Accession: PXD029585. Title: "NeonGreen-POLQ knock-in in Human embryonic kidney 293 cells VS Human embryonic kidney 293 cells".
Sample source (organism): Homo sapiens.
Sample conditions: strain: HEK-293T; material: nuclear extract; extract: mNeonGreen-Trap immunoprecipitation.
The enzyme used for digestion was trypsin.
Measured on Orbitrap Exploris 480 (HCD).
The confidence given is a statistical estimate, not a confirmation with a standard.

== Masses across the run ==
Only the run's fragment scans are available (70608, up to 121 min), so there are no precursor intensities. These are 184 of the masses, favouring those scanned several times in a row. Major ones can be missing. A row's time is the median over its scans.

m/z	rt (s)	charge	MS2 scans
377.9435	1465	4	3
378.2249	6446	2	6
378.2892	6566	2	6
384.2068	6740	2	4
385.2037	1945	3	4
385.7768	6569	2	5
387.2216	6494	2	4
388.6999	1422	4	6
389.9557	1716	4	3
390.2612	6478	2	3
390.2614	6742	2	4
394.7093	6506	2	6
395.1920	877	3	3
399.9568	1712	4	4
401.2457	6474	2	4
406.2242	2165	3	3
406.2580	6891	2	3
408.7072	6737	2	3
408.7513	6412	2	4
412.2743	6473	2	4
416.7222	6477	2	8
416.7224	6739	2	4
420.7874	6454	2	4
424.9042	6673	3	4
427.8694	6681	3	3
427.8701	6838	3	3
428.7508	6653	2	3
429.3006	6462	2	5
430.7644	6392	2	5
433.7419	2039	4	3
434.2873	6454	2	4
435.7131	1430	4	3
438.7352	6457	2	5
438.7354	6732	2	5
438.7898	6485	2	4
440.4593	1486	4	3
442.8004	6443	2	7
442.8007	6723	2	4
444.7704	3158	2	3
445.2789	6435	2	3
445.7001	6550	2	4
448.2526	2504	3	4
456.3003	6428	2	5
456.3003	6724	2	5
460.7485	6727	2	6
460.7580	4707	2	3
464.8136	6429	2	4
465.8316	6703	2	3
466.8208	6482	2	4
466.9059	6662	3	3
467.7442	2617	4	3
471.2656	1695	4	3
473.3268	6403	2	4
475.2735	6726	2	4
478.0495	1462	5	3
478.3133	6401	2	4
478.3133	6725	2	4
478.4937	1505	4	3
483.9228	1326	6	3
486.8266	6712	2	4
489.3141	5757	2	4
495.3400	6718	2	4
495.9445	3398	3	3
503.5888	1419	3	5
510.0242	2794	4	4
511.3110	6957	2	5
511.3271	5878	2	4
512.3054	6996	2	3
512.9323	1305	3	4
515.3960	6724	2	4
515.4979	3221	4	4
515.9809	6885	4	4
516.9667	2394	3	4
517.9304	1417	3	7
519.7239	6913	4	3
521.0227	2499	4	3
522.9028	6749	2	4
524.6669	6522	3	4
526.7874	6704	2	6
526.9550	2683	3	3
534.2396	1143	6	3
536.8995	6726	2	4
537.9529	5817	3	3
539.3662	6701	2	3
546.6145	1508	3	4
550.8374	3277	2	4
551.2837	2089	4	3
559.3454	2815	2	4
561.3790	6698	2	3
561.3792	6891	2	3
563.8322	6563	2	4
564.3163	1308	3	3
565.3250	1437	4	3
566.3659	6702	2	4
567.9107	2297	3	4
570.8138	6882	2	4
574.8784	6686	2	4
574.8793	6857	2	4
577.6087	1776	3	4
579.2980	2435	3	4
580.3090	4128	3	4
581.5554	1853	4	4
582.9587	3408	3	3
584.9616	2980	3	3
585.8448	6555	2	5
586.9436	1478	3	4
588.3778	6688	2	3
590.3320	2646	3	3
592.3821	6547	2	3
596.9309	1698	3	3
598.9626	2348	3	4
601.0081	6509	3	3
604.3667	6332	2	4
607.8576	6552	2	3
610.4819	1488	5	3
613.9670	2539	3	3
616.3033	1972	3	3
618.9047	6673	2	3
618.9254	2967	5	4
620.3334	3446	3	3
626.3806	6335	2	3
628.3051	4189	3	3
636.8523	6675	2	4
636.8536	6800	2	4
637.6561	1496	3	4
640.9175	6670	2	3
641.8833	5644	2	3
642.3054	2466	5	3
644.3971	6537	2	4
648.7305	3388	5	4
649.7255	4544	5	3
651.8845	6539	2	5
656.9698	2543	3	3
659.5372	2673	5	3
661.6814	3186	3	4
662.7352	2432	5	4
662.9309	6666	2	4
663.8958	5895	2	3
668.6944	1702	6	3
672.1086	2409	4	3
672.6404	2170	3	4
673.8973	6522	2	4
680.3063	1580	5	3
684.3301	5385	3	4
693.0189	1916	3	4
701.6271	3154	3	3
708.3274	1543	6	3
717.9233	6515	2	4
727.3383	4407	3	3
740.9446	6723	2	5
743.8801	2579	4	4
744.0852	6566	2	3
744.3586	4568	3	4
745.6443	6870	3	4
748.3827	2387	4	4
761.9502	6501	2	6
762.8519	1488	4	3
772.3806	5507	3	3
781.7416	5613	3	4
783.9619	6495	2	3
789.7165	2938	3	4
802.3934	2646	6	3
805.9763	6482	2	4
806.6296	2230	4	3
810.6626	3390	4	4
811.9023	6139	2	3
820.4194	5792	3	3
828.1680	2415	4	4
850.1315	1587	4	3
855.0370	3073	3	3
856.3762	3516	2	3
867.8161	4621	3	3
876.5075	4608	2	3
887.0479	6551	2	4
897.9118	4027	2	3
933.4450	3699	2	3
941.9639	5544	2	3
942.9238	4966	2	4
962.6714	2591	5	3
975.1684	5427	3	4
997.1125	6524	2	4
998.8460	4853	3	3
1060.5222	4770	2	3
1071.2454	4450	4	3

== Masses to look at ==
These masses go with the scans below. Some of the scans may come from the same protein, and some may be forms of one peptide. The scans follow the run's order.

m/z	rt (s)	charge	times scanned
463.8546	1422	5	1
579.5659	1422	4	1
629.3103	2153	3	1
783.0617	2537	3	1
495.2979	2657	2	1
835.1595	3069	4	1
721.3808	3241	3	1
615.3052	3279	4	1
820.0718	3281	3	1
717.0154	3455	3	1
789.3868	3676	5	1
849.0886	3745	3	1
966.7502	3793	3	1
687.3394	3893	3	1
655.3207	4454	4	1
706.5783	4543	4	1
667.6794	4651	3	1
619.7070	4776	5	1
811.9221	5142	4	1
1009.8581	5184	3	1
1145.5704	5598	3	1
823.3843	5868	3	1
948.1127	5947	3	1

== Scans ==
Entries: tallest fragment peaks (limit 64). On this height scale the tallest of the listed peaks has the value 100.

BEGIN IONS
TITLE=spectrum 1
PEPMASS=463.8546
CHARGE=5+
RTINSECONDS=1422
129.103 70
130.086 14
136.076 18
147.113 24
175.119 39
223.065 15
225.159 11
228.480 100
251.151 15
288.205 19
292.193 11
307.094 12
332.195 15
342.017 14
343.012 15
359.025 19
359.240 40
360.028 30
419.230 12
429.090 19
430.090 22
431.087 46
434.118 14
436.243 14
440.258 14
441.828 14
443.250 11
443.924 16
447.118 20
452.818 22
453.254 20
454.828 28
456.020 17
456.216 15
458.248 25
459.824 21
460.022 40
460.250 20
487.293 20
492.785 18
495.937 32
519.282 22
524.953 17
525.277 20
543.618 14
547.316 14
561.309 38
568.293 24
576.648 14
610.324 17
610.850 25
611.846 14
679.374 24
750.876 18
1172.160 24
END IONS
What each peak is: {"175.119": "y1", "288.205": "y2", "359.240": "y3", "487.293": "y4", "436.243": "b7 2+", "492.785": "b8 2+", "561.309": "b9 2+", "610.850": "b10 2+", "679.374": "b11 2+", "453.254": "b11 3+", "495.937": "b12 3+", "524.953": "b13 3+", "610.324": "b15 3+", "460.250": "precursor-H2O 5+"}
Candidate: RRLEQSTLHVHQSQQQALR 99%
Protein: GH3 domain-containing protein (GHDC, Q8N2G8)

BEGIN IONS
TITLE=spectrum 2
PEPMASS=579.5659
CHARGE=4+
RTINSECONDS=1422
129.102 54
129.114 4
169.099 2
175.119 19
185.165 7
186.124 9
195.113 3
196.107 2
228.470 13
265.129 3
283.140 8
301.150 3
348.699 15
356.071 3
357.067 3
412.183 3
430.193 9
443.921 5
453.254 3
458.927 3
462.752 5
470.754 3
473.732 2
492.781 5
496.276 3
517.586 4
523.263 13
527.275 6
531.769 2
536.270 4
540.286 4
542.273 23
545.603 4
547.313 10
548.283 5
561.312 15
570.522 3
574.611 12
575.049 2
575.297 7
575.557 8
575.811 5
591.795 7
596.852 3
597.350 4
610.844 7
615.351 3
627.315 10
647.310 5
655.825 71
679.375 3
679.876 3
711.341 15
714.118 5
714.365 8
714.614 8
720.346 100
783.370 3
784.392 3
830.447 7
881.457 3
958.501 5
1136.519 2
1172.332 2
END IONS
Same neutral mass as scan 1, in a different charge state and at about the same time. Recurring here: that scan's b8 2+, b9 2+, b10 2+, b11 2+, b11 3+ and y1.
What each peak is: {"175.119": "y1", "615.351": "y5", "830.447": "y7", "958.501": "y8", "548.283": "y9 2+", "228.470": "b5 3+", "492.781": "b8 2+", "561.312": "b9 2+", "610.844": "b10 2+", "679.375": "b11 2+", "453.254": "b11 3+", "470.754": "y8-H2O 2+", "129.114": "a1", "679.876": "b11 2+ iso1"}
Candidate: RRLEQSTLHVHQSQQQALR 90%
Protein: GH3 domain-containing protein (GHDC, Q8N2G8)

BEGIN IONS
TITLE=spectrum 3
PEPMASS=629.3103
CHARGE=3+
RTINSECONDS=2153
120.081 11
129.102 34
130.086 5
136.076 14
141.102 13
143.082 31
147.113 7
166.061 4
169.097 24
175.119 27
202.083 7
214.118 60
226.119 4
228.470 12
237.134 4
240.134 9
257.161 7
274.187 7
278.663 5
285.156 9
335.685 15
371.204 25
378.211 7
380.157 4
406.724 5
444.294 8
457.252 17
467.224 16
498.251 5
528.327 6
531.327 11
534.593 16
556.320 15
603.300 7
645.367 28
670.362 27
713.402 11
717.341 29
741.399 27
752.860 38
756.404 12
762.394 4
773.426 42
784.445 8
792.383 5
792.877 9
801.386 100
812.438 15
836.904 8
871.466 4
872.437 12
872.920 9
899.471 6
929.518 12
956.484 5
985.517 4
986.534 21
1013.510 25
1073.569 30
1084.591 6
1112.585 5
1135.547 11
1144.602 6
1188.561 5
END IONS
What each peak is: {"175.119": "y1", "467.224": "y3", "603.300": "y9 2+", "717.341": "y12 2+", "752.860": "y13 2+", "801.386": "y14 2+", "836.904": "y15 2+", "143.082": "b2", "214.118": "b3", "285.156": "b4", "1188.561": "y9-NH3", "792.383": "y14-H2O 2+", "792.877": "y14-NH3 2+", "257.161": "a4", "226.119": "int PAG", "240.134": "int AAP", "136.076": "immonium Y"}
Candidate: AAAAPAGGNPEQRLDYER 90%
Protein: Male-specific lethal 1 homolog (MSL1, Q68DK7)
Further peaks fit a co-eluting peptide: RSVNVNAASGGVQNSGIVR, 3+, precursor 629.00. Ions: y2 274.187, y4 444.294, b4 457.252, y5 531.327, b5 556.320, y6 645.367, b6 670.362, b7 741.399, y7 773.426, b8 812.438, b9 899.471, y9 929.518, b10 956.484, y10 986.534, b11 1013.510, y11 1073.569, b12 1112.585, y12 1144.602

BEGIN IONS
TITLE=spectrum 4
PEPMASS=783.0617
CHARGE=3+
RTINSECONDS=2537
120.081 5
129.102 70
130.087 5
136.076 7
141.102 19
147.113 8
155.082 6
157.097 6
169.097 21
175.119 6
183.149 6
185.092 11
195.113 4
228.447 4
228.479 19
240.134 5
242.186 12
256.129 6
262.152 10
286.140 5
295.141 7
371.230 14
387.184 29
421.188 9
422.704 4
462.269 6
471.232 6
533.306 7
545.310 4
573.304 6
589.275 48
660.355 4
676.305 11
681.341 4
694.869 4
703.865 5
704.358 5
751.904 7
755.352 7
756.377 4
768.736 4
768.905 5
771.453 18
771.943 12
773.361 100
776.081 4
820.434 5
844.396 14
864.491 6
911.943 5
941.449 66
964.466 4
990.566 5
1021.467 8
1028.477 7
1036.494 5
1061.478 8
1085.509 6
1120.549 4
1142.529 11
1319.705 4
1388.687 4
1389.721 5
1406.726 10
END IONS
What each peak is: {"147.113": "y1", "421.188": "y5", "589.275": "y7", "295.141": "y7 2+", "676.305": "y8", "773.361": "y9", "387.184": "y9 2+", "844.396": "y10", "422.704": "y10 2+", "941.449": "y11", "471.232": "y11 2+", "1028.477": "y12", "1085.509": "y13", "1142.529": "y14", "911.943": "y21 2+", "242.186": "b2", "371.230": "b3", "990.566": "b10", "1319.705": "b14", "660.355": "b14 2+", "1406.726": "b15", "703.865": "b15 2+", "129.102": "y1-H2O", "130.087": "y1-NH3", "755.352": "y9-H2O", "1389.721": "b15-NH3", "694.869": "b15-H2O 2+", "141.102": "int PA-CO", "155.082": "int PG", "157.097": "int SP-CO", "169.097": "int PA", "185.092": "int SP", "195.113": "int PP", "256.129": "int SPA", "462.269": "int PGPPL", "533.306": "int PGPPLA"}
Candidate: LKEPGPPLASSQGGSPAPSPAGCGGK 99%
Protein: Male-specific lethal 1 homolog (MSL1, Q68DK7)

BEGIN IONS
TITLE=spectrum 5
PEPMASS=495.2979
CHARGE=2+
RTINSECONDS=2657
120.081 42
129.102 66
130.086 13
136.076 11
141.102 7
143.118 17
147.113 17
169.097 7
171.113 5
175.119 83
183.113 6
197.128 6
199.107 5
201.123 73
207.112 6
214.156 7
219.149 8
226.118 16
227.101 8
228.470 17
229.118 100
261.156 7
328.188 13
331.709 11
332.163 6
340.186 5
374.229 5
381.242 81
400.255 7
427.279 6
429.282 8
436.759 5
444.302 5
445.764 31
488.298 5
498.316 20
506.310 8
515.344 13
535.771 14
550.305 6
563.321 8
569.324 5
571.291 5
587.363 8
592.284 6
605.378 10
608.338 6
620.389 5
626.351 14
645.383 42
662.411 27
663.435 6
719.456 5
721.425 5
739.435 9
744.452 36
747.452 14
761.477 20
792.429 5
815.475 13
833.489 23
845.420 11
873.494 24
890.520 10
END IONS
What each peak is: {"175.119": "y1", "444.302": "y3", "515.344": "y4", "662.411": "y5", "331.709": "y5 2+", "761.477": "y6", "381.242": "y6 2+", "890.520": "y7", "445.764": "y7 2+", "229.118": "b2", "328.188": "b3", "815.475": "b7", "427.279": "y3-NH3", "498.316": "y4-NH3", "645.383": "y5-NH3", "744.452": "y6-NH3", "873.494": "y7-NH3", "436.759": "y7-H2O 2+", "201.123": "a2", "488.298": "int FALR", "120.081": "immonium F"}
Candidate: VEVFALRR 99%
Protein: Glutamate-rich WD repeat-containing protein 1 (GRWD1, Q9BQ67)

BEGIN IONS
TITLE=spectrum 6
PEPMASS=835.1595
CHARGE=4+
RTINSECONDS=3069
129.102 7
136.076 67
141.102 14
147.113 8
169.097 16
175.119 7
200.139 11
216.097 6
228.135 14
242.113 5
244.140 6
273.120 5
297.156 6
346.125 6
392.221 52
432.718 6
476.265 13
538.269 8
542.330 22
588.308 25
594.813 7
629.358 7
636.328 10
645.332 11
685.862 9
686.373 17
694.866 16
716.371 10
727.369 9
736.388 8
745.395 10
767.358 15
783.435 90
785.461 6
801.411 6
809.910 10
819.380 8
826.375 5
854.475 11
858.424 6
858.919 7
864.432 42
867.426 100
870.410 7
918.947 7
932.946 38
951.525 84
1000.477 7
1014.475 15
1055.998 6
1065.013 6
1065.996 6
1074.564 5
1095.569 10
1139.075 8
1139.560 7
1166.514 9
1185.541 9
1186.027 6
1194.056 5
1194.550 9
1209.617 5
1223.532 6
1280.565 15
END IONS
What each peak is: {"147.113": "y1", "542.330": "y5", "629.358": "y6", "686.373": "y7", "783.435": "y8", "392.221": "y8 2+", "854.475": "y9", "951.525": "y10", "476.265": "y10 2+", "1095.569": "y12", "1209.617": "y13", "244.140": "b2", "727.369": "b7", "864.432": "b8", "432.718": "b8 2+", "1074.564": "b10", "594.813": "b11 2+", "645.332": "b12 2+", "694.866": "b13 2+", "745.395": "b14 2+", "809.910": "b15 2+", "867.426": "b16 2+", "932.946": "b17 2+", "1014.475": "b18 2+", "1065.013": "b19 2+", "767.358": "b21 3+", "1194.056": "b22 2+", "129.102": "y1-H2O", "636.328": "b12-H2O 2+", "685.862": "b13-H2O 2+", "736.388": "b14-H2O 2+", "858.424": "b16-H2O 2+", "858.919": "b16-NH3 2+", "1055.998": "b19-H2O 2+", "1185.541": "b22-NH3 2+", "141.102": "int PA-CO", "169.097": "int PA", "200.139": "int LN-CO", "216.097": "int NT", "228.135": "int LN", "242.113": "int GSP", "273.120": "int TNG", "297.156": "int PAQ", "346.125": "int TED", "136.076": "immonium Y", "1194.550": "b22 2+ iso1"}
Candidate: SRPEAVSHPLNTVTEDMYTNGSPAPGSPAQVK 99%
Protein: 55 kDa erythrocyte membrane protein (MPP1, Q00013)

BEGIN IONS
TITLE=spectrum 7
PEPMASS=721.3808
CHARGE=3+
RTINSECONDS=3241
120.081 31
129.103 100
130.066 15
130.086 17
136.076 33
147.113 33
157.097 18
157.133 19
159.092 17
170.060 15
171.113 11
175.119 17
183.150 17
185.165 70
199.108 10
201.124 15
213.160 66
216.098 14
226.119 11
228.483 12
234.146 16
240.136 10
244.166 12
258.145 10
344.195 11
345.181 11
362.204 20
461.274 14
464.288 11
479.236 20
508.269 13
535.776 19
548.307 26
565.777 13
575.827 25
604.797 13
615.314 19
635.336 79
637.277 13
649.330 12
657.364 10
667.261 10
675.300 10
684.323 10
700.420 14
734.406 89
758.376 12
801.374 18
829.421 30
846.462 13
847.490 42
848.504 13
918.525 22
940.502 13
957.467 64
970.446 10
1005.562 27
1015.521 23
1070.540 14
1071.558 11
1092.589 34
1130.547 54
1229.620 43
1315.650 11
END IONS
What each peak is: {"147.113": "y1", "234.146": "y2", "362.204": "y3", "461.274": "y4", "548.307": "y5", "635.336": "y6", "734.406": "y7", "847.490": "y8", "918.525": "y9", "1005.562": "y10", "1092.589": "y11", "157.097": "b2", "758.376": "b7", "957.467": "b9", "479.236": "b9 2+", "1070.540": "b10", "535.776": "b10 2+", "1315.650": "b13", "130.086": "y1-NH3", "344.195": "y3-H2O", "345.181": "y3-NH3", "226.119": "b3-H2O", "649.330": "b13-H2O 2+", "129.103": "a2", "185.165": "int IV-CO", "201.124": "int IS", "213.160": "int IV", "216.098": "int SQ", "240.136": "int EK-H2O", "258.145": "int EK"}
Candidate: GVSQEKEAQISSAIVSSVQSK 99%
Protein: Splicing factor, suppressor of white-apricot homolog (SFSWAP, Q12872)

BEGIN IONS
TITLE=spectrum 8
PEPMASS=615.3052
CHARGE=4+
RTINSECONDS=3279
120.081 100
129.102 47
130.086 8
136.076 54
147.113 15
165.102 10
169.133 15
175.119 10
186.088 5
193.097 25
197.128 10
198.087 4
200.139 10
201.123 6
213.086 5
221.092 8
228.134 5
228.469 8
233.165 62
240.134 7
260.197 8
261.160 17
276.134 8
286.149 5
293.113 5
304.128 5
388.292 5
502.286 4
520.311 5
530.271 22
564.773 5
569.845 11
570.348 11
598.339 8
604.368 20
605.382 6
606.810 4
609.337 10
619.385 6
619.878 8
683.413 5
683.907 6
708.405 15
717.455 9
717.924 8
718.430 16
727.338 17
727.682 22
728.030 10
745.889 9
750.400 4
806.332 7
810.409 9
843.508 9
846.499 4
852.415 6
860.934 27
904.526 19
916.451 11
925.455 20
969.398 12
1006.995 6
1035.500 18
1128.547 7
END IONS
What each peak is: {"147.113": "y1", "260.197": "y2", "388.292": "y3", "604.368": "y5", "717.455": "y6", "846.499": "y7", "745.889": "y12 2+", "810.409": "y13 2+", "860.934": "y14 2+", "925.455": "y15 2+", "1006.995": "y16 2+", "1035.500": "y17 2+", "261.160": "b2", "129.102": "y1-H2O", "130.086": "y1-NH3", "852.415": "y14-NH3 2+", "916.451": "y15-H2O 2+", "233.165": "a2", "186.088": "int QG", "193.097": "int GY-CO", "201.123": "int LS", "221.092": "int GY", "276.134": "int FQ", "286.149": "int ER", "293.113": "int YE", "120.081": "immonium F", "136.076": "immonium Y"}
Candidate: LFQGYETEEREETELSEKIK 99%
Protein: Male-specific lethal 1 homolog (MSL1, Q68DK7)

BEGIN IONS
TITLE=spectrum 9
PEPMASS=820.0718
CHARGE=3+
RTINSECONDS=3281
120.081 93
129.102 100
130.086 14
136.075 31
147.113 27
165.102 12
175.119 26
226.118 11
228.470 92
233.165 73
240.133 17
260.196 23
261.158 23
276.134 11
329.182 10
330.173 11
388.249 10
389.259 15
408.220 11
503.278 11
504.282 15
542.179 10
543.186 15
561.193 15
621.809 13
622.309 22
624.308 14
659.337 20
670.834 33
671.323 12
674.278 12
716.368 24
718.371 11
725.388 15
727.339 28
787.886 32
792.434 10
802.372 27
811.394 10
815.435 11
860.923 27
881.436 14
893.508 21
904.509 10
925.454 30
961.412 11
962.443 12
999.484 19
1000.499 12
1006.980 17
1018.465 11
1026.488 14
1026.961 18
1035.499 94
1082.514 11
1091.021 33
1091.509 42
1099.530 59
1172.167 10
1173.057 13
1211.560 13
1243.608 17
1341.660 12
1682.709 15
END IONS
Same neutral mass as scan 8, in a different charge state and at about the same time. Shared peaks include that scan's b2, y1, y2, y14 2+, y15 2+, y16 2+ and y17 2+.
What each peak is: {"147.113": "y1", "260.196": "y2", "860.923": "y14 2+", "925.454": "y15 2+", "1006.980": "y16 2+", "1035.499": "y17 2+", "1099.530": "y18 2+", "1173.057": "y19 2+", "261.158": "b2", "129.102": "y1-H2O", "130.086": "y1-NH3", "1026.488": "y17-H2O 2+", "962.443": "b16-H2O 2+", "1026.961": "b17-H2O 2+", "1091.021": "b18-H2O 2+", "1091.509": "b18-NH3 2+", "233.165": "a2", "276.134": "int FQ", "120.081": "immonium F", "136.075": "immonium Y"}
Candidate: LFQGYETEEREETELSEKIK 90%
Protein: Male-specific lethal 1 homolog (MSL1, Q68DK7)

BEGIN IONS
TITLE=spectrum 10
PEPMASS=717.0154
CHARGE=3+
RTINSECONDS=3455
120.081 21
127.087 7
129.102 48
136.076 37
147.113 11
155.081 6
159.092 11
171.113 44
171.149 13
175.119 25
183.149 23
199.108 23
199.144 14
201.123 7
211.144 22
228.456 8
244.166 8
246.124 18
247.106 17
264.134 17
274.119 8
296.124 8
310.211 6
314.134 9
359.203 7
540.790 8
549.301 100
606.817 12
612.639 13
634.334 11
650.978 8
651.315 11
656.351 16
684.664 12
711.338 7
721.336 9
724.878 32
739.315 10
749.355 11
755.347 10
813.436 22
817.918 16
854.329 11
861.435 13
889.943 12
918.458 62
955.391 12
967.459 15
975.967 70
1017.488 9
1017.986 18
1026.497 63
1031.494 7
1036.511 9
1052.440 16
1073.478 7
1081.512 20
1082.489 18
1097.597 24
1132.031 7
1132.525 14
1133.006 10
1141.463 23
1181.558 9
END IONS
What each peak is: {"175.119": "y1", "813.436": "y7", "1097.597": "y9", "549.301": "y9 2+", "606.817": "y10 2+", "656.351": "y11 2+", "724.878": "y12 2+", "817.918": "y13 2+", "861.435": "y14 2+", "889.943": "y15 2+", "918.458": "y16 2+", "612.639": "y16 3+", "975.967": "y17 2+", "650.978": "y17 3+", "1026.497": "y18 2+", "684.664": "y18 3+", "199.108": "b2", "314.134": "b3", "1052.440": "b10", "540.790": "y9-NH3 2+", "967.459": "y17-NH3 2+", "1017.488": "y18-H2O 2+", "1017.986": "y18-NH3 2+", "296.124": "b3-H2O", "171.113": "a2", "711.338": "precursor-NH3 3+", "246.124": "int SW-CO", "274.119": "int SW", "120.081": "immonium F", "159.092": "immonium W", "651.315": "y17 3+ iso1"}
Candidate: PTDGGSWHVDQRPFVGHTR 99%
Protein: Glutamate-rich WD repeat-containing protein 1 (GRWD1, Q9BQ67)

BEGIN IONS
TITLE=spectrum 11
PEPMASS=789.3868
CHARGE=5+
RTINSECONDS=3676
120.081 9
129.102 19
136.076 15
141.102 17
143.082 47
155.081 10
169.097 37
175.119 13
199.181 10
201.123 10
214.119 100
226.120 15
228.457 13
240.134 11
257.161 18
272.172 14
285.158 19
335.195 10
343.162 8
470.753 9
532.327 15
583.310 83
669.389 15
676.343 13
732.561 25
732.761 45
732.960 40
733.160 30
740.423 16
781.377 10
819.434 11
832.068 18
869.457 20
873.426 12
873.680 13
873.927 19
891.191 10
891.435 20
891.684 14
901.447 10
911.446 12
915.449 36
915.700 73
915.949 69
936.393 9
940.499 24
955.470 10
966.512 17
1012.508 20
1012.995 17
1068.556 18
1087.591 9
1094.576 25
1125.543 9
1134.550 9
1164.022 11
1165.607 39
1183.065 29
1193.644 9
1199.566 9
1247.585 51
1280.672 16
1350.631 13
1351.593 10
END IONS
Relative to scan 3, this peptide measures about 2056.99 Da heavier. The peaks in common include scan 3's b2, b3, b4 and y1.
What each peak is: {"175.119": "y1", "272.172": "y2", "532.327": "y4", "669.389": "y5", "335.195": "y5 2+", "740.423": "y6", "869.457": "y7", "940.499": "y8", "470.753": "y8 2+", "1068.556": "y10", "1165.607": "y11", "583.310": "y11 2+", "143.082": "b2", "214.119": "b3", "285.158": "b4", "257.161": "a4", "226.120": "int PAG", "240.134": "int AAP", "343.162": "int AAEA", "120.081": "immonium F", "136.076": "immonium Y"}
Candidate: AAAAPAGGNPEQRLDYERAAALGGPEDEPGAAEAHFLPR 90%
Protein: Male-specific lethal 1 homolog (MSL1, Q68DK7)

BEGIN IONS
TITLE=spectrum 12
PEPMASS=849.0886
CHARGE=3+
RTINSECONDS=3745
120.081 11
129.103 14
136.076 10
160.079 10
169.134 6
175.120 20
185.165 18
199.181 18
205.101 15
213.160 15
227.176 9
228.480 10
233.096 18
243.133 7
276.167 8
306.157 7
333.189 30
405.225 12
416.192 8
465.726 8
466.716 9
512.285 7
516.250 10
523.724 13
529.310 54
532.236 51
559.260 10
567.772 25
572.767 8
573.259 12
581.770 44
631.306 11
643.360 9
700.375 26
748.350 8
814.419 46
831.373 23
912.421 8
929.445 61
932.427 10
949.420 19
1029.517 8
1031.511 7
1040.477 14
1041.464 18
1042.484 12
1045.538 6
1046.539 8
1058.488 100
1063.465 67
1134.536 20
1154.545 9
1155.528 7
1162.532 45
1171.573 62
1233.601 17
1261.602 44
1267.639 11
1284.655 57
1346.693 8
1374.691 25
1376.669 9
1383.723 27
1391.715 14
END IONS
What each peak is: {"175.120": "y1", "276.167": "y2", "333.189": "y3", "529.310": "y5", "643.360": "y6", "700.375": "y7", "814.419": "y8", "929.445": "y9", "1058.488": "y10", "1171.573": "y11", "1284.655": "y12", "1383.723": "y13", "233.096": "b2", "748.350": "b6", "949.420": "b8", "1063.465": "b9", "532.236": "b9 2+", "1162.532": "b10", "581.770": "b10 2+", "1261.602": "b11", "631.306": "b11 2+", "1374.691": "b12", "512.285": "y5-NH3", "912.421": "y9-NH3", "1040.477": "y10-H2O", "1041.464": "y10-NH3", "1154.545": "y11-NH3", "1267.639": "y12-NH3", "523.724": "b9-NH3 2+", "572.767": "b10-H2O 2+", "573.259": "b10-NH3 2+", "205.101": "a2", "1134.536": "a10", "1233.601": "a11", "1346.693": "a12", "185.165": "int VL-CO", "199.181": "int LI-CO", "213.160": "int VL", "227.176": "int LI", "243.133": "int IE", "120.081": "immonium F"}
Candidate: MTPRFDSNNVVLIEDNGNPVGTR 99%
Protein: Large ribosomal subunit protein uL14m (MRPL14, Q6P1L8)

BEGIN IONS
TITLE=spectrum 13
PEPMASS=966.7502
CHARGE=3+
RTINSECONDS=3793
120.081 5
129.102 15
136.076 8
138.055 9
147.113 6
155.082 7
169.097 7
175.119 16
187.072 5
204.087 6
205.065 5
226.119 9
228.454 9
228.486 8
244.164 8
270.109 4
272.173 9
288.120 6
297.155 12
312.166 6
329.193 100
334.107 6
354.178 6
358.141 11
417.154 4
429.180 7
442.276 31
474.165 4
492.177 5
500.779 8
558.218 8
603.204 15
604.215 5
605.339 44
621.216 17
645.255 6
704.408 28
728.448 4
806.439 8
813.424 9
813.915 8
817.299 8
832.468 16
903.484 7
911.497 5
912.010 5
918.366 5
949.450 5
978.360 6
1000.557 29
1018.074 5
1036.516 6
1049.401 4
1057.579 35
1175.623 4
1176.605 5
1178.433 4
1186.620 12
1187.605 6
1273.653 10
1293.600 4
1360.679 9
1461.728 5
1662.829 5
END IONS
What each peak is: {"175.119": "y1", "329.193": "y3", "442.276": "y4", "605.339": "y5", "704.408": "y6", "832.468": "y7", "1000.557": "y9", "500.779": "y9 2+", "1057.579": "y10", "1186.620": "y11", "1273.653": "y12", "1360.679": "y13", "1461.728": "y14", "205.065": "b2", "334.107": "b3", "492.177": "b5", "621.216": "b6", "978.360": "b9", "1049.401": "b10", "1178.433": "b11", "312.166": "y3-NH3", "474.165": "b5-H2O", "603.204": "b6-H2O", "155.082": "int GP", "169.097": "int PA", "187.072": "int GE", "226.119": "int GPA", "270.109": "int ETG-H2O", "288.120": "int ETG", "297.155": "int PAQ", "354.178": "int GPAQ", "358.141": "int EPM", "429.180": "int PMEA", "645.255": "int PMEAES", "136.076": "immonium Y"}
Candidate: TCETGEPMEAESGDTSSEGPAQVYLPGR 99%
Protein: Glutamate-rich WD repeat-containing protein 1 (GRWD1, Q9BQ67)

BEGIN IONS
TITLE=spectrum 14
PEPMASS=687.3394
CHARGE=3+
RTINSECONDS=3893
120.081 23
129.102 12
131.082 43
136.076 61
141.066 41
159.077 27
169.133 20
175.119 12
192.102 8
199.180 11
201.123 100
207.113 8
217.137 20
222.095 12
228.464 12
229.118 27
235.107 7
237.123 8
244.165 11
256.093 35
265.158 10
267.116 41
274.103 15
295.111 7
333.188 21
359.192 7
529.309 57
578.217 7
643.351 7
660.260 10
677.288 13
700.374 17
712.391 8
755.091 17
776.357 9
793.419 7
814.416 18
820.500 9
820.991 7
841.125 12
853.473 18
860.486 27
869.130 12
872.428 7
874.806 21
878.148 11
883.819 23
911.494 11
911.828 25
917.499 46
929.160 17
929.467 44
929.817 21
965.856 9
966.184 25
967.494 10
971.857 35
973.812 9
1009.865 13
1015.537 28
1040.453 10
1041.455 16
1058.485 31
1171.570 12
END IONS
Against scan 12, this peptide measures about 485.25 Da lighter. The peaks in common include that scan's y1, y3, y5, y6, y7, y8, y10 and y11. Moved by the same mass: scan 12's b9 to 578.217 (b5 here), b10 to 677.288 (b6 here), b11 to 776.357 (b7 here).
What each peak is: {"175.119": "y1", "333.188": "y3", "529.309": "y5", "265.158": "y5 2+", "643.351": "y6", "700.374": "y7", "814.416": "y8", "1058.485": "y10", "1171.570": "y11", "578.217": "b5", "677.288": "b6", "776.357": "b7", "1041.455": "y10-NH3", "660.260": "b6-NH3", "235.107": "a2", "120.081": "immonium F"}
Candidate: FDSNNVVLIEDNGNPVGTR 99%
Protein: Large ribosomal subunit protein uL14m (MRPL14, Q6P1L8)

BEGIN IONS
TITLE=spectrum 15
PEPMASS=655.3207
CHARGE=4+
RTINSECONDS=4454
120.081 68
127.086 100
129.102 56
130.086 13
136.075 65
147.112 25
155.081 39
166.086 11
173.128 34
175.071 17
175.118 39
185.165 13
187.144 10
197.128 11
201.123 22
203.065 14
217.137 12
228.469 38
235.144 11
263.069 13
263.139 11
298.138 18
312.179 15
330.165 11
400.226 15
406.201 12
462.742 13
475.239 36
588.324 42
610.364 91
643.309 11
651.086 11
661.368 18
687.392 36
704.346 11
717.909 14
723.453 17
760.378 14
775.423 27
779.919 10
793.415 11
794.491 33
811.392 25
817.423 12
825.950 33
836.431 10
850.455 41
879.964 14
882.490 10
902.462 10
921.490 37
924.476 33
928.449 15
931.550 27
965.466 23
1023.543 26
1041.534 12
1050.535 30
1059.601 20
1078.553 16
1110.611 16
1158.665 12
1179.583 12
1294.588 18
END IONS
What each peak is: {"175.118": "y1", "312.179": "y2", "475.239": "y3", "588.324": "y4", "687.392": "y5", "850.455": "y6", "921.490": "y7", "1050.535": "y8", "1179.583": "y9", "155.081": "b2", "836.431": "b8", "965.466": "b9", "1078.553": "b10", "127.086": "a2", "136.075": "immonium Y"}
Candidate: GPPLREGEELVM[+15.9949]DEEAYVLYHR 99%
Protein: Glutamate-rich WD repeat-containing protein 1 (GRWD1, Q9BQ67)
Further peaks fit a co-eluting peptide: DSLTDLYVQHAIPLPQR, 3+, precursor 656.02. Ions: b2 203.065, y3 400.226, y5 610.364, y6 723.453, y7 794.491, y8 931.550, y9 1059.601, y10 1158.665

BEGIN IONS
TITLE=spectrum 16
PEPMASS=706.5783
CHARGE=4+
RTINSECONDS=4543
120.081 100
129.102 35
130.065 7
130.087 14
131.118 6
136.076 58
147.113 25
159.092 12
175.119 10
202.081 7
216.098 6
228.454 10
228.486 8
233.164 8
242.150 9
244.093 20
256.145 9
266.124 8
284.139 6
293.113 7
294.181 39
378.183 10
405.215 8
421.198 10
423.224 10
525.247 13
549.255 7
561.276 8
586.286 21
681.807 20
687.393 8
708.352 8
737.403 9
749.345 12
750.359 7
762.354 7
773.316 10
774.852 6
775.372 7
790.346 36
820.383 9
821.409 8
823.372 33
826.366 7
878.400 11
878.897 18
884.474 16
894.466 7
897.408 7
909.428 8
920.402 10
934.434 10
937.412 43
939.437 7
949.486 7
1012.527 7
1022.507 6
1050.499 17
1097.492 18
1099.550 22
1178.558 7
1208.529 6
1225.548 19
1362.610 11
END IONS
What each peak is: {"147.113": "y1", "294.181": "y2", "423.224": "y3", "586.286": "y4", "749.345": "y5", "820.383": "y6", "934.434": "y7", "1097.492": "y8", "549.255": "y8 2+", "1225.548": "y9", "1362.610": "y10", "681.807": "y10 2+", "774.852": "y11 2+", "823.372": "y12 2+", "790.346": "b6", "937.412": "b7", "1050.499": "b8", "1178.558": "b9", "129.102": "y1-H2O", "130.087": "y1-NH3", "405.215": "y3-H2O", "1208.529": "y9-NH3", "878.400": "y13-H2O 2+", "878.897": "y13-NH3 2+", "773.316": "b6-NH3", "202.081": "a2", "762.354": "a6", "1022.507": "a8", "242.150": "int LQ", "256.145": "int PW-CO", "266.124": "int HQ", "284.139": "int PW", "293.113": "int YE", "421.198": "int PWH", "561.276": "int QRFE", "826.366": "int PWHQYN", "120.081": "immonium F", "136.076": "immonium Y", "159.092": "immonium W"}
Candidate: NDQRFEFLQPWHQYNAYYEFK 99%
Protein: Splicing factor, suppressor of white-apricot homolog (SFSWAP, Q12872)
Further peaks fit a co-eluting peptide: GDAASQFLVFCQK, 2+, precursor 707.35. Ions: b3 244.093, y3 378.183, y4 525.247, y6 737.403, y7 884.474, y8 1012.527

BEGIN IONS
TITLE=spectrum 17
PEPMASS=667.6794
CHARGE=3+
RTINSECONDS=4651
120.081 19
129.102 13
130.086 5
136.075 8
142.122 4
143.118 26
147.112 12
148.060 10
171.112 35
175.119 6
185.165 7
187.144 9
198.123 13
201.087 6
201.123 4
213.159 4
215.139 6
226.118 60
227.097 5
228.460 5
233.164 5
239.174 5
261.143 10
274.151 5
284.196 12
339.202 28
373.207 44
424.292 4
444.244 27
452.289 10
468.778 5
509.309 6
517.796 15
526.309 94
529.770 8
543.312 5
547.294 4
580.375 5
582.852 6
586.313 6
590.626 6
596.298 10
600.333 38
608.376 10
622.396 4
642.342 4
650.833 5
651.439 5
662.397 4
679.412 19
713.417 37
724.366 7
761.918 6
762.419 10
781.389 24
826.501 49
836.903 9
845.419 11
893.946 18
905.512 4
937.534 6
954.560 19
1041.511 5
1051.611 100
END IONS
What each peak is: {"175.119": "y1", "547.294": "y4", "274.151": "y4 2+", "529.770": "y8 2+", "586.313": "y9 2+", "650.833": "y10 2+", "724.366": "y11 2+", "781.389": "y12 2+", "845.419": "y13 2+", "893.946": "y14 2+", "596.298": "y14 3+", "215.139": "b2", "1041.511": "y8-NH3", "836.903": "y13-NH3 2+", "187.144": "a2", "284.196": "a3", "120.081": "immonium F"}
Candidate: LTPQNFELPWLDERSR 99%
Protein: Male-specific lethal 1 homolog (MSL1, Q68DK7)
Further peaks fit a co-eluting peptide: GLIPQLIGVAPEK, 2+, precursor 667.91. Ions: y1 147.112, b2 171.112, y3 373.207, y4 444.244, b5 509.309, y5 543.312, y6 600.333, b6 622.396, y7 713.417, y8 826.501, y9 954.560, y10 1051.611

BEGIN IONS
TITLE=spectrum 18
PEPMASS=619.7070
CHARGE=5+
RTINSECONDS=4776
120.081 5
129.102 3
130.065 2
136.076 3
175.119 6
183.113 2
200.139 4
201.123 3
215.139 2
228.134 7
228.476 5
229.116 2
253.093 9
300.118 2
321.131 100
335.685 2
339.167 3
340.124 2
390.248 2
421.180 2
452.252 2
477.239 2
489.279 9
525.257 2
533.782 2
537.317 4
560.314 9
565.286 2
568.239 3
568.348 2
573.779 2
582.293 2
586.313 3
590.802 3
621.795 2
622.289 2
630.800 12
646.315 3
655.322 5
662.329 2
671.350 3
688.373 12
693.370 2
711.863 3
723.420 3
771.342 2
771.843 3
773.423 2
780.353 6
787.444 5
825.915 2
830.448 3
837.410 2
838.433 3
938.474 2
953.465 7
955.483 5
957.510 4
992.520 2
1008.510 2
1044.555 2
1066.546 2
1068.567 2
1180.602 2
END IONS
What each peak is: {"175.119": "y1", "390.248": "y3", "537.317": "y4", "723.420": "y6", "838.433": "y7", "953.465": "y8", "477.239": "y8 2+", "1066.546": "y9", "533.782": "y9 2+", "1180.602": "y10", "590.802": "y10 2+", "655.322": "y11 2+", "711.863": "y12 2+", "825.915": "y14 2+", "253.093": "b2", "340.124": "b3", "568.239": "b5", "525.257": "b9 2+", "573.779": "b10 2+", "630.800": "b11 2+", "780.353": "b14 2+", "582.293": "y10-NH3 2+", "646.315": "y11-H2O 2+", "421.180": "b4-H2O", "621.795": "b11-H2O 2+", "622.289": "b11-NH3 2+", "771.342": "b14-H2O 2+", "771.843": "b14-NH3 2+", "300.118": "int PSD", "693.370": "int PLRDPN", "120.081": "immonium F"}
Candidate: DHSVEPLRDPNPSDLLENLDDSVFSKR 99%
Protein: Male-specific lethal 1 homolog (MSL1, Q68DK7)

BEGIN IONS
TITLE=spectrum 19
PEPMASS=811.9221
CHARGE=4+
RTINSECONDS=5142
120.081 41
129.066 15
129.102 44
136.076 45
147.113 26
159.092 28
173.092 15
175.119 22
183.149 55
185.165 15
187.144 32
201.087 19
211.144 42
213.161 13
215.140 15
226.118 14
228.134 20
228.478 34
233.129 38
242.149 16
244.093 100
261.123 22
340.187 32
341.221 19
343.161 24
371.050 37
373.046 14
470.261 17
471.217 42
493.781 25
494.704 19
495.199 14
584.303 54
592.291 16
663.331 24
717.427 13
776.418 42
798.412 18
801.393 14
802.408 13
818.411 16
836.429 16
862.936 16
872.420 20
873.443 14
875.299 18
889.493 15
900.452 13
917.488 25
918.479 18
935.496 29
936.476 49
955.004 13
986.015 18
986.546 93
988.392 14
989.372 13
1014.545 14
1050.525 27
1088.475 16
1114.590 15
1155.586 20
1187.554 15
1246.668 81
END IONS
What each peak is: {"147.113": "y1", "798.412": "y13 2+", "862.936": "y14 2+", "936.476": "y15 2+", "986.015": "y16 2+", "1050.525": "y17 2+", "1155.586": "y19 2+", "836.429": "b7", "935.496": "b8", "129.102": "y1-H2O", "818.411": "b7-H2O", "917.488": "b8-H2O", "918.479": "b8-NH3", "1014.545": "b9-H2O", "955.004": "b16-NH3 2+", "340.187": "int PLE", "120.081": "immonium F", "136.076": "immonium Y"}
Candidate: QQLHDITVPLEVFEYIDQGRNPQLYTK 90%
Protein: Mediator of RNA polymerase II transcription subunit 10 (MED10, Q9BTT4)

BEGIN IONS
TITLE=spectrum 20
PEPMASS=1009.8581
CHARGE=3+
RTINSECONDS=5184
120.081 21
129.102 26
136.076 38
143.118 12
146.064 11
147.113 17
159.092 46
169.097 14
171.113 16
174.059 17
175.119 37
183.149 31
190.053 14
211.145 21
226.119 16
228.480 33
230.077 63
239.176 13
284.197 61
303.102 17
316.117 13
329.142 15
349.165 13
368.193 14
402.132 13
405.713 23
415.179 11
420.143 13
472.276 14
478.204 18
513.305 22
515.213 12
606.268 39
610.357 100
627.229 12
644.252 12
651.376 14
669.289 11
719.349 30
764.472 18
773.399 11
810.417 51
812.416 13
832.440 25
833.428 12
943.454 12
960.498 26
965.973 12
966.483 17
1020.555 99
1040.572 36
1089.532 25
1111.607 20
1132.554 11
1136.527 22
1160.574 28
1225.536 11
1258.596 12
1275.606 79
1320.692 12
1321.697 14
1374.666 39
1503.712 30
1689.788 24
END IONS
What each peak is: {"147.113": "y1", "513.305": "y5", "610.357": "y6", "810.417": "y8", "405.713": "y8 2+", "1020.555": "y10", "1320.692": "y14", "171.113": "b2", "284.197": "b3", "764.472": "b9", "129.102": "y1-H2O", "143.118": "a2", "226.119": "int PAG", "368.193": "int PAGAA", "515.213": "int QQEE", "669.289": "int PGQQEE", "159.092": "immonium W", "1321.697": "y14 iso1"}
Candidate: GLLLPAGAAPGQQEESWGGSVPLPCPPPATK with an M+2 precursor 90%
Protein: Male-specific lethal 1 homolog (MSL1, Q68DK7)

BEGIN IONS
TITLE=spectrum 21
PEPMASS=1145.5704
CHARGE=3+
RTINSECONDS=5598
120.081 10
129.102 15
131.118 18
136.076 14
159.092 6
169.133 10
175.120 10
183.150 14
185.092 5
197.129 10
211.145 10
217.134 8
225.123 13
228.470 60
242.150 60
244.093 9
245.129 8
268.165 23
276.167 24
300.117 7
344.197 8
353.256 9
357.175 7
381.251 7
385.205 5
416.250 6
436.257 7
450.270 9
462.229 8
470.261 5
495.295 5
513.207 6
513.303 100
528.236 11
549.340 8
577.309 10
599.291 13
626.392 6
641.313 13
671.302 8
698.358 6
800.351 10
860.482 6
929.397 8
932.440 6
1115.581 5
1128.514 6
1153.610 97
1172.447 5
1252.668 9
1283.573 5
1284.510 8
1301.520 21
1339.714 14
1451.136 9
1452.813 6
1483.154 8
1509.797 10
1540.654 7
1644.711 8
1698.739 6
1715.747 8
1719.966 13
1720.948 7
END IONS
What each peak is: {"416.250": "y4", "513.303": "y5", "626.392": "y6", "1153.610": "y11", "577.309": "y11 2+", "1252.668": "y12", "1339.714": "y13", "1452.813": "y14", "1509.797": "y15", "1719.966": "y17", "860.482": "y17 2+", "244.093": "b2", "671.302": "b6", "800.351": "b7", "929.397": "b8", "1301.520": "b11", "1644.711": "b14", "1715.747": "b15", "129.102": "y1-H2O", "495.295": "y5-H2O", "1284.510": "b11-NH3", "1698.739": "b15-NH3", "169.133": "int VP-CO", "183.150": "int PL-CO", "185.092": "int PS", "197.129": "int VP", "211.145": "int PL", "217.134": "int PF-CO", "245.129": "int PF", "268.165": "int VAP", "300.117": "int PSD", "344.197": "int PFV", "357.175": "int ENL", "381.251": "int VAPL", "528.236": "int PSDVE", "641.313": "int PSDVEL", "120.081": "immonium F"}
Candidate: NEAENLEENEEPFVAPLGLSVPSDVELPPTAK 99%
Protein: Splicing factor, suppressor of white-apricot homolog (SFSWAP, Q12872)

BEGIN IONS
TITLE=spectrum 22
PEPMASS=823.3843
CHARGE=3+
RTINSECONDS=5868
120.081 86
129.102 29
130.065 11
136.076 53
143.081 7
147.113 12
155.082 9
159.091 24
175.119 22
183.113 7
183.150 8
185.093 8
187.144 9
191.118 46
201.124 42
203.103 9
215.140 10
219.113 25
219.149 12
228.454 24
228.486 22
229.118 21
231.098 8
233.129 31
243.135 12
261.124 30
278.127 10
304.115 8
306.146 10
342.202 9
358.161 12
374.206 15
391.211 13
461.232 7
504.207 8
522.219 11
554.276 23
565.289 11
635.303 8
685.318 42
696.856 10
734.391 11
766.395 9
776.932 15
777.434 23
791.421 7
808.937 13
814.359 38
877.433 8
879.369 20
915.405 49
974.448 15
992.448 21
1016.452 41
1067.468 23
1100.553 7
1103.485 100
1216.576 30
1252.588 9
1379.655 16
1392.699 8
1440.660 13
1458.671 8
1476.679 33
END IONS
What each peak is: {"175.119": "y1", "278.127": "y2", "391.211": "y3", "554.276": "y4", "685.318": "y5", "814.359": "y6", "915.405": "y7", "1016.452": "y8", "1103.485": "y9", "1216.576": "y10", "1476.679": "y12", "219.113": "b2", "306.146": "b3", "522.219": "b5", "635.303": "b6", "879.369": "b8", "992.448": "b9", "1252.588": "b11", "1458.671": "y12-H2O", "504.207": "b5-H2O", "974.448": "b9-H2O", "191.118": "a2", "183.113": "int LS-H2O", "185.093": "int TT-H2O", "201.124": "int LS", "203.103": "int TT", "215.140": "int EI-CO", "229.118": "int DL", "231.098": "int TE", "233.129": "int PY-CO", "243.135": "int EI", "261.124": "int PY", "304.115": "int SSE", "358.161": "int IED", "374.206": "int LPY", "120.081": "immonium F", "136.076": "immonium Y"}
Candidate: AFSSEIEDLPYLSTTEMYLCR 99%
Protein: Male-specific lethal 1 homolog (MSL1, Q68DK7)

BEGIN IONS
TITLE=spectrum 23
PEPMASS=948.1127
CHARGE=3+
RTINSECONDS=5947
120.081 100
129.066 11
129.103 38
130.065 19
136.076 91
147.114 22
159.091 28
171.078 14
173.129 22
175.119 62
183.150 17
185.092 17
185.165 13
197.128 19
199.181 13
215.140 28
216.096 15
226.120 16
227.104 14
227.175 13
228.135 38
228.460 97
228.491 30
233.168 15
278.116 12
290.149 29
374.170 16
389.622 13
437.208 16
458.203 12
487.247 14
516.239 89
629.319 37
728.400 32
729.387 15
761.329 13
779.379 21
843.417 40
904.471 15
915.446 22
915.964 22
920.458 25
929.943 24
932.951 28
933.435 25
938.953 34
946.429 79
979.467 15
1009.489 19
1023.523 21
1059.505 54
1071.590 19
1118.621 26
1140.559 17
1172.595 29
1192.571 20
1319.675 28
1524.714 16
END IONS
What each peak is: {"175.119": "y1", "290.149": "y2", "516.239": "y4", "629.319": "y5", "728.400": "y6", "843.417": "y7", "946.429": "y8", "1059.505": "y9", "1172.595": "y10", "1319.675": "y11", "228.135": "b2", "487.247": "b5", "199.181": "int LL-CO", "227.104": "int PE", "227.175": "int LL", "374.170": "int PFE", "120.081": "immonium F", "136.076": "immonium Y"}
Candidate: INSTAPFEEQENYFLLCDVLPEDR 99%
Protein: Zinc finger protein 277 (ZNF277, Q9NRM2)

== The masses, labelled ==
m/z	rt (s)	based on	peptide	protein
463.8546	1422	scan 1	RRLEQSTLHVHQSQQQALR	GHDC
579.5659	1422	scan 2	RRLEQSTLHVHQSQQQALR	GHDC
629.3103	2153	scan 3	AAAAPAGGNPEQRLDYER	MSL1
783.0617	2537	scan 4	LKEPGPPLASSQGGSPAPSPAGCGGK	MSL1
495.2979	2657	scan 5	VEVFALRR	GRWD1
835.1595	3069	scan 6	SRPEAVSHPLNTVTEDMYTNGSPAPGSPAQVK	MPP1
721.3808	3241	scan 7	GVSQEKEAQISSAIVSSVQSK	SFSWAP
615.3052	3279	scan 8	LFQGYETEEREETELSEKIK	MSL1
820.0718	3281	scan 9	LFQGYETEEREETELSEKIK	MSL1
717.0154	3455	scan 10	PTDGGSWHVDQRPFVGHTR	GRWD1
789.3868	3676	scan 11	AAAAPAGGNPEQRLDYERAAALGGPEDEPGAAEAHFLPR	MSL1
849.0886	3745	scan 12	MTPRFDSNNVVLIEDNGNPVGTR	MRPL14
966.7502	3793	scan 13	TCETGEPMEAESGDTSSEGPAQVYLPGR	GRWD1
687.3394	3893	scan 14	FDSNNVVLIEDNGNPVGTR	MRPL14
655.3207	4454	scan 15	GPPLREGEELVM[+15.9949]DEEAYVLYHR	GRWD1
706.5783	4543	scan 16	NDQRFEFLQPWHQYNAYYEFK	SFSWAP
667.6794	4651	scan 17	LTPQNFELPWLDERSR	MSL1
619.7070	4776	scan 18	DHSVEPLRDPNPSDLLENLDDSVFSKR	MSL1
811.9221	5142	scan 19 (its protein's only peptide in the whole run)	QQLHDITVPLEVFEYIDQGRNPQLYTK	MED10 (rests on one peptide)
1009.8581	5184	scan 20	GLLLPAGAAPGQQEESWGGSVPLPCPPPATK with an M+2 precursor	MSL1
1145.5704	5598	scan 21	NEAENLEENEEPFVAPLGLSVPSDVELPPTAK	SFSWAP
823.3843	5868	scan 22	AFSSEIEDLPYLSTTEMYLCR	MSL1
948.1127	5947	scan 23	INSTAPFEEQENYFLLCDVLPEDR	ZNF277

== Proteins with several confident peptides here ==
- Scans 3, 4, 8, 9, 11, 17, 18, 20 and 22: 8 peptides of Male-specific lethal 1 homolog (MSL1, Q68DK7). These scans cover residues 10-48, 52-77, 80-110, 282-301, 415-435, 480-506 and 582-597 of its 614 residues.
- Scans 5, 10, 13 and 15: 4 peptides of Glutamate-rich WD repeat-containing protein 1 (GRWD1, Q9BQ67). These scans cover residues 10-59, 175-182 and 244-262 of its 446 residues.
- Scans 7, 16 and 21: 3 peptides of Splicing factor, suppressor of white-apricot homolog (SFSWAP, Q12872). These scans cover residues 176-207, 482-502 and 907-927 of its 951 residues.
- Scans 12 and 14: 2 peptides of Large ribosomal subunit protein uL14m (MRPL14, Q6P1L8). These scans cover residues 96-118 of its 145 residues.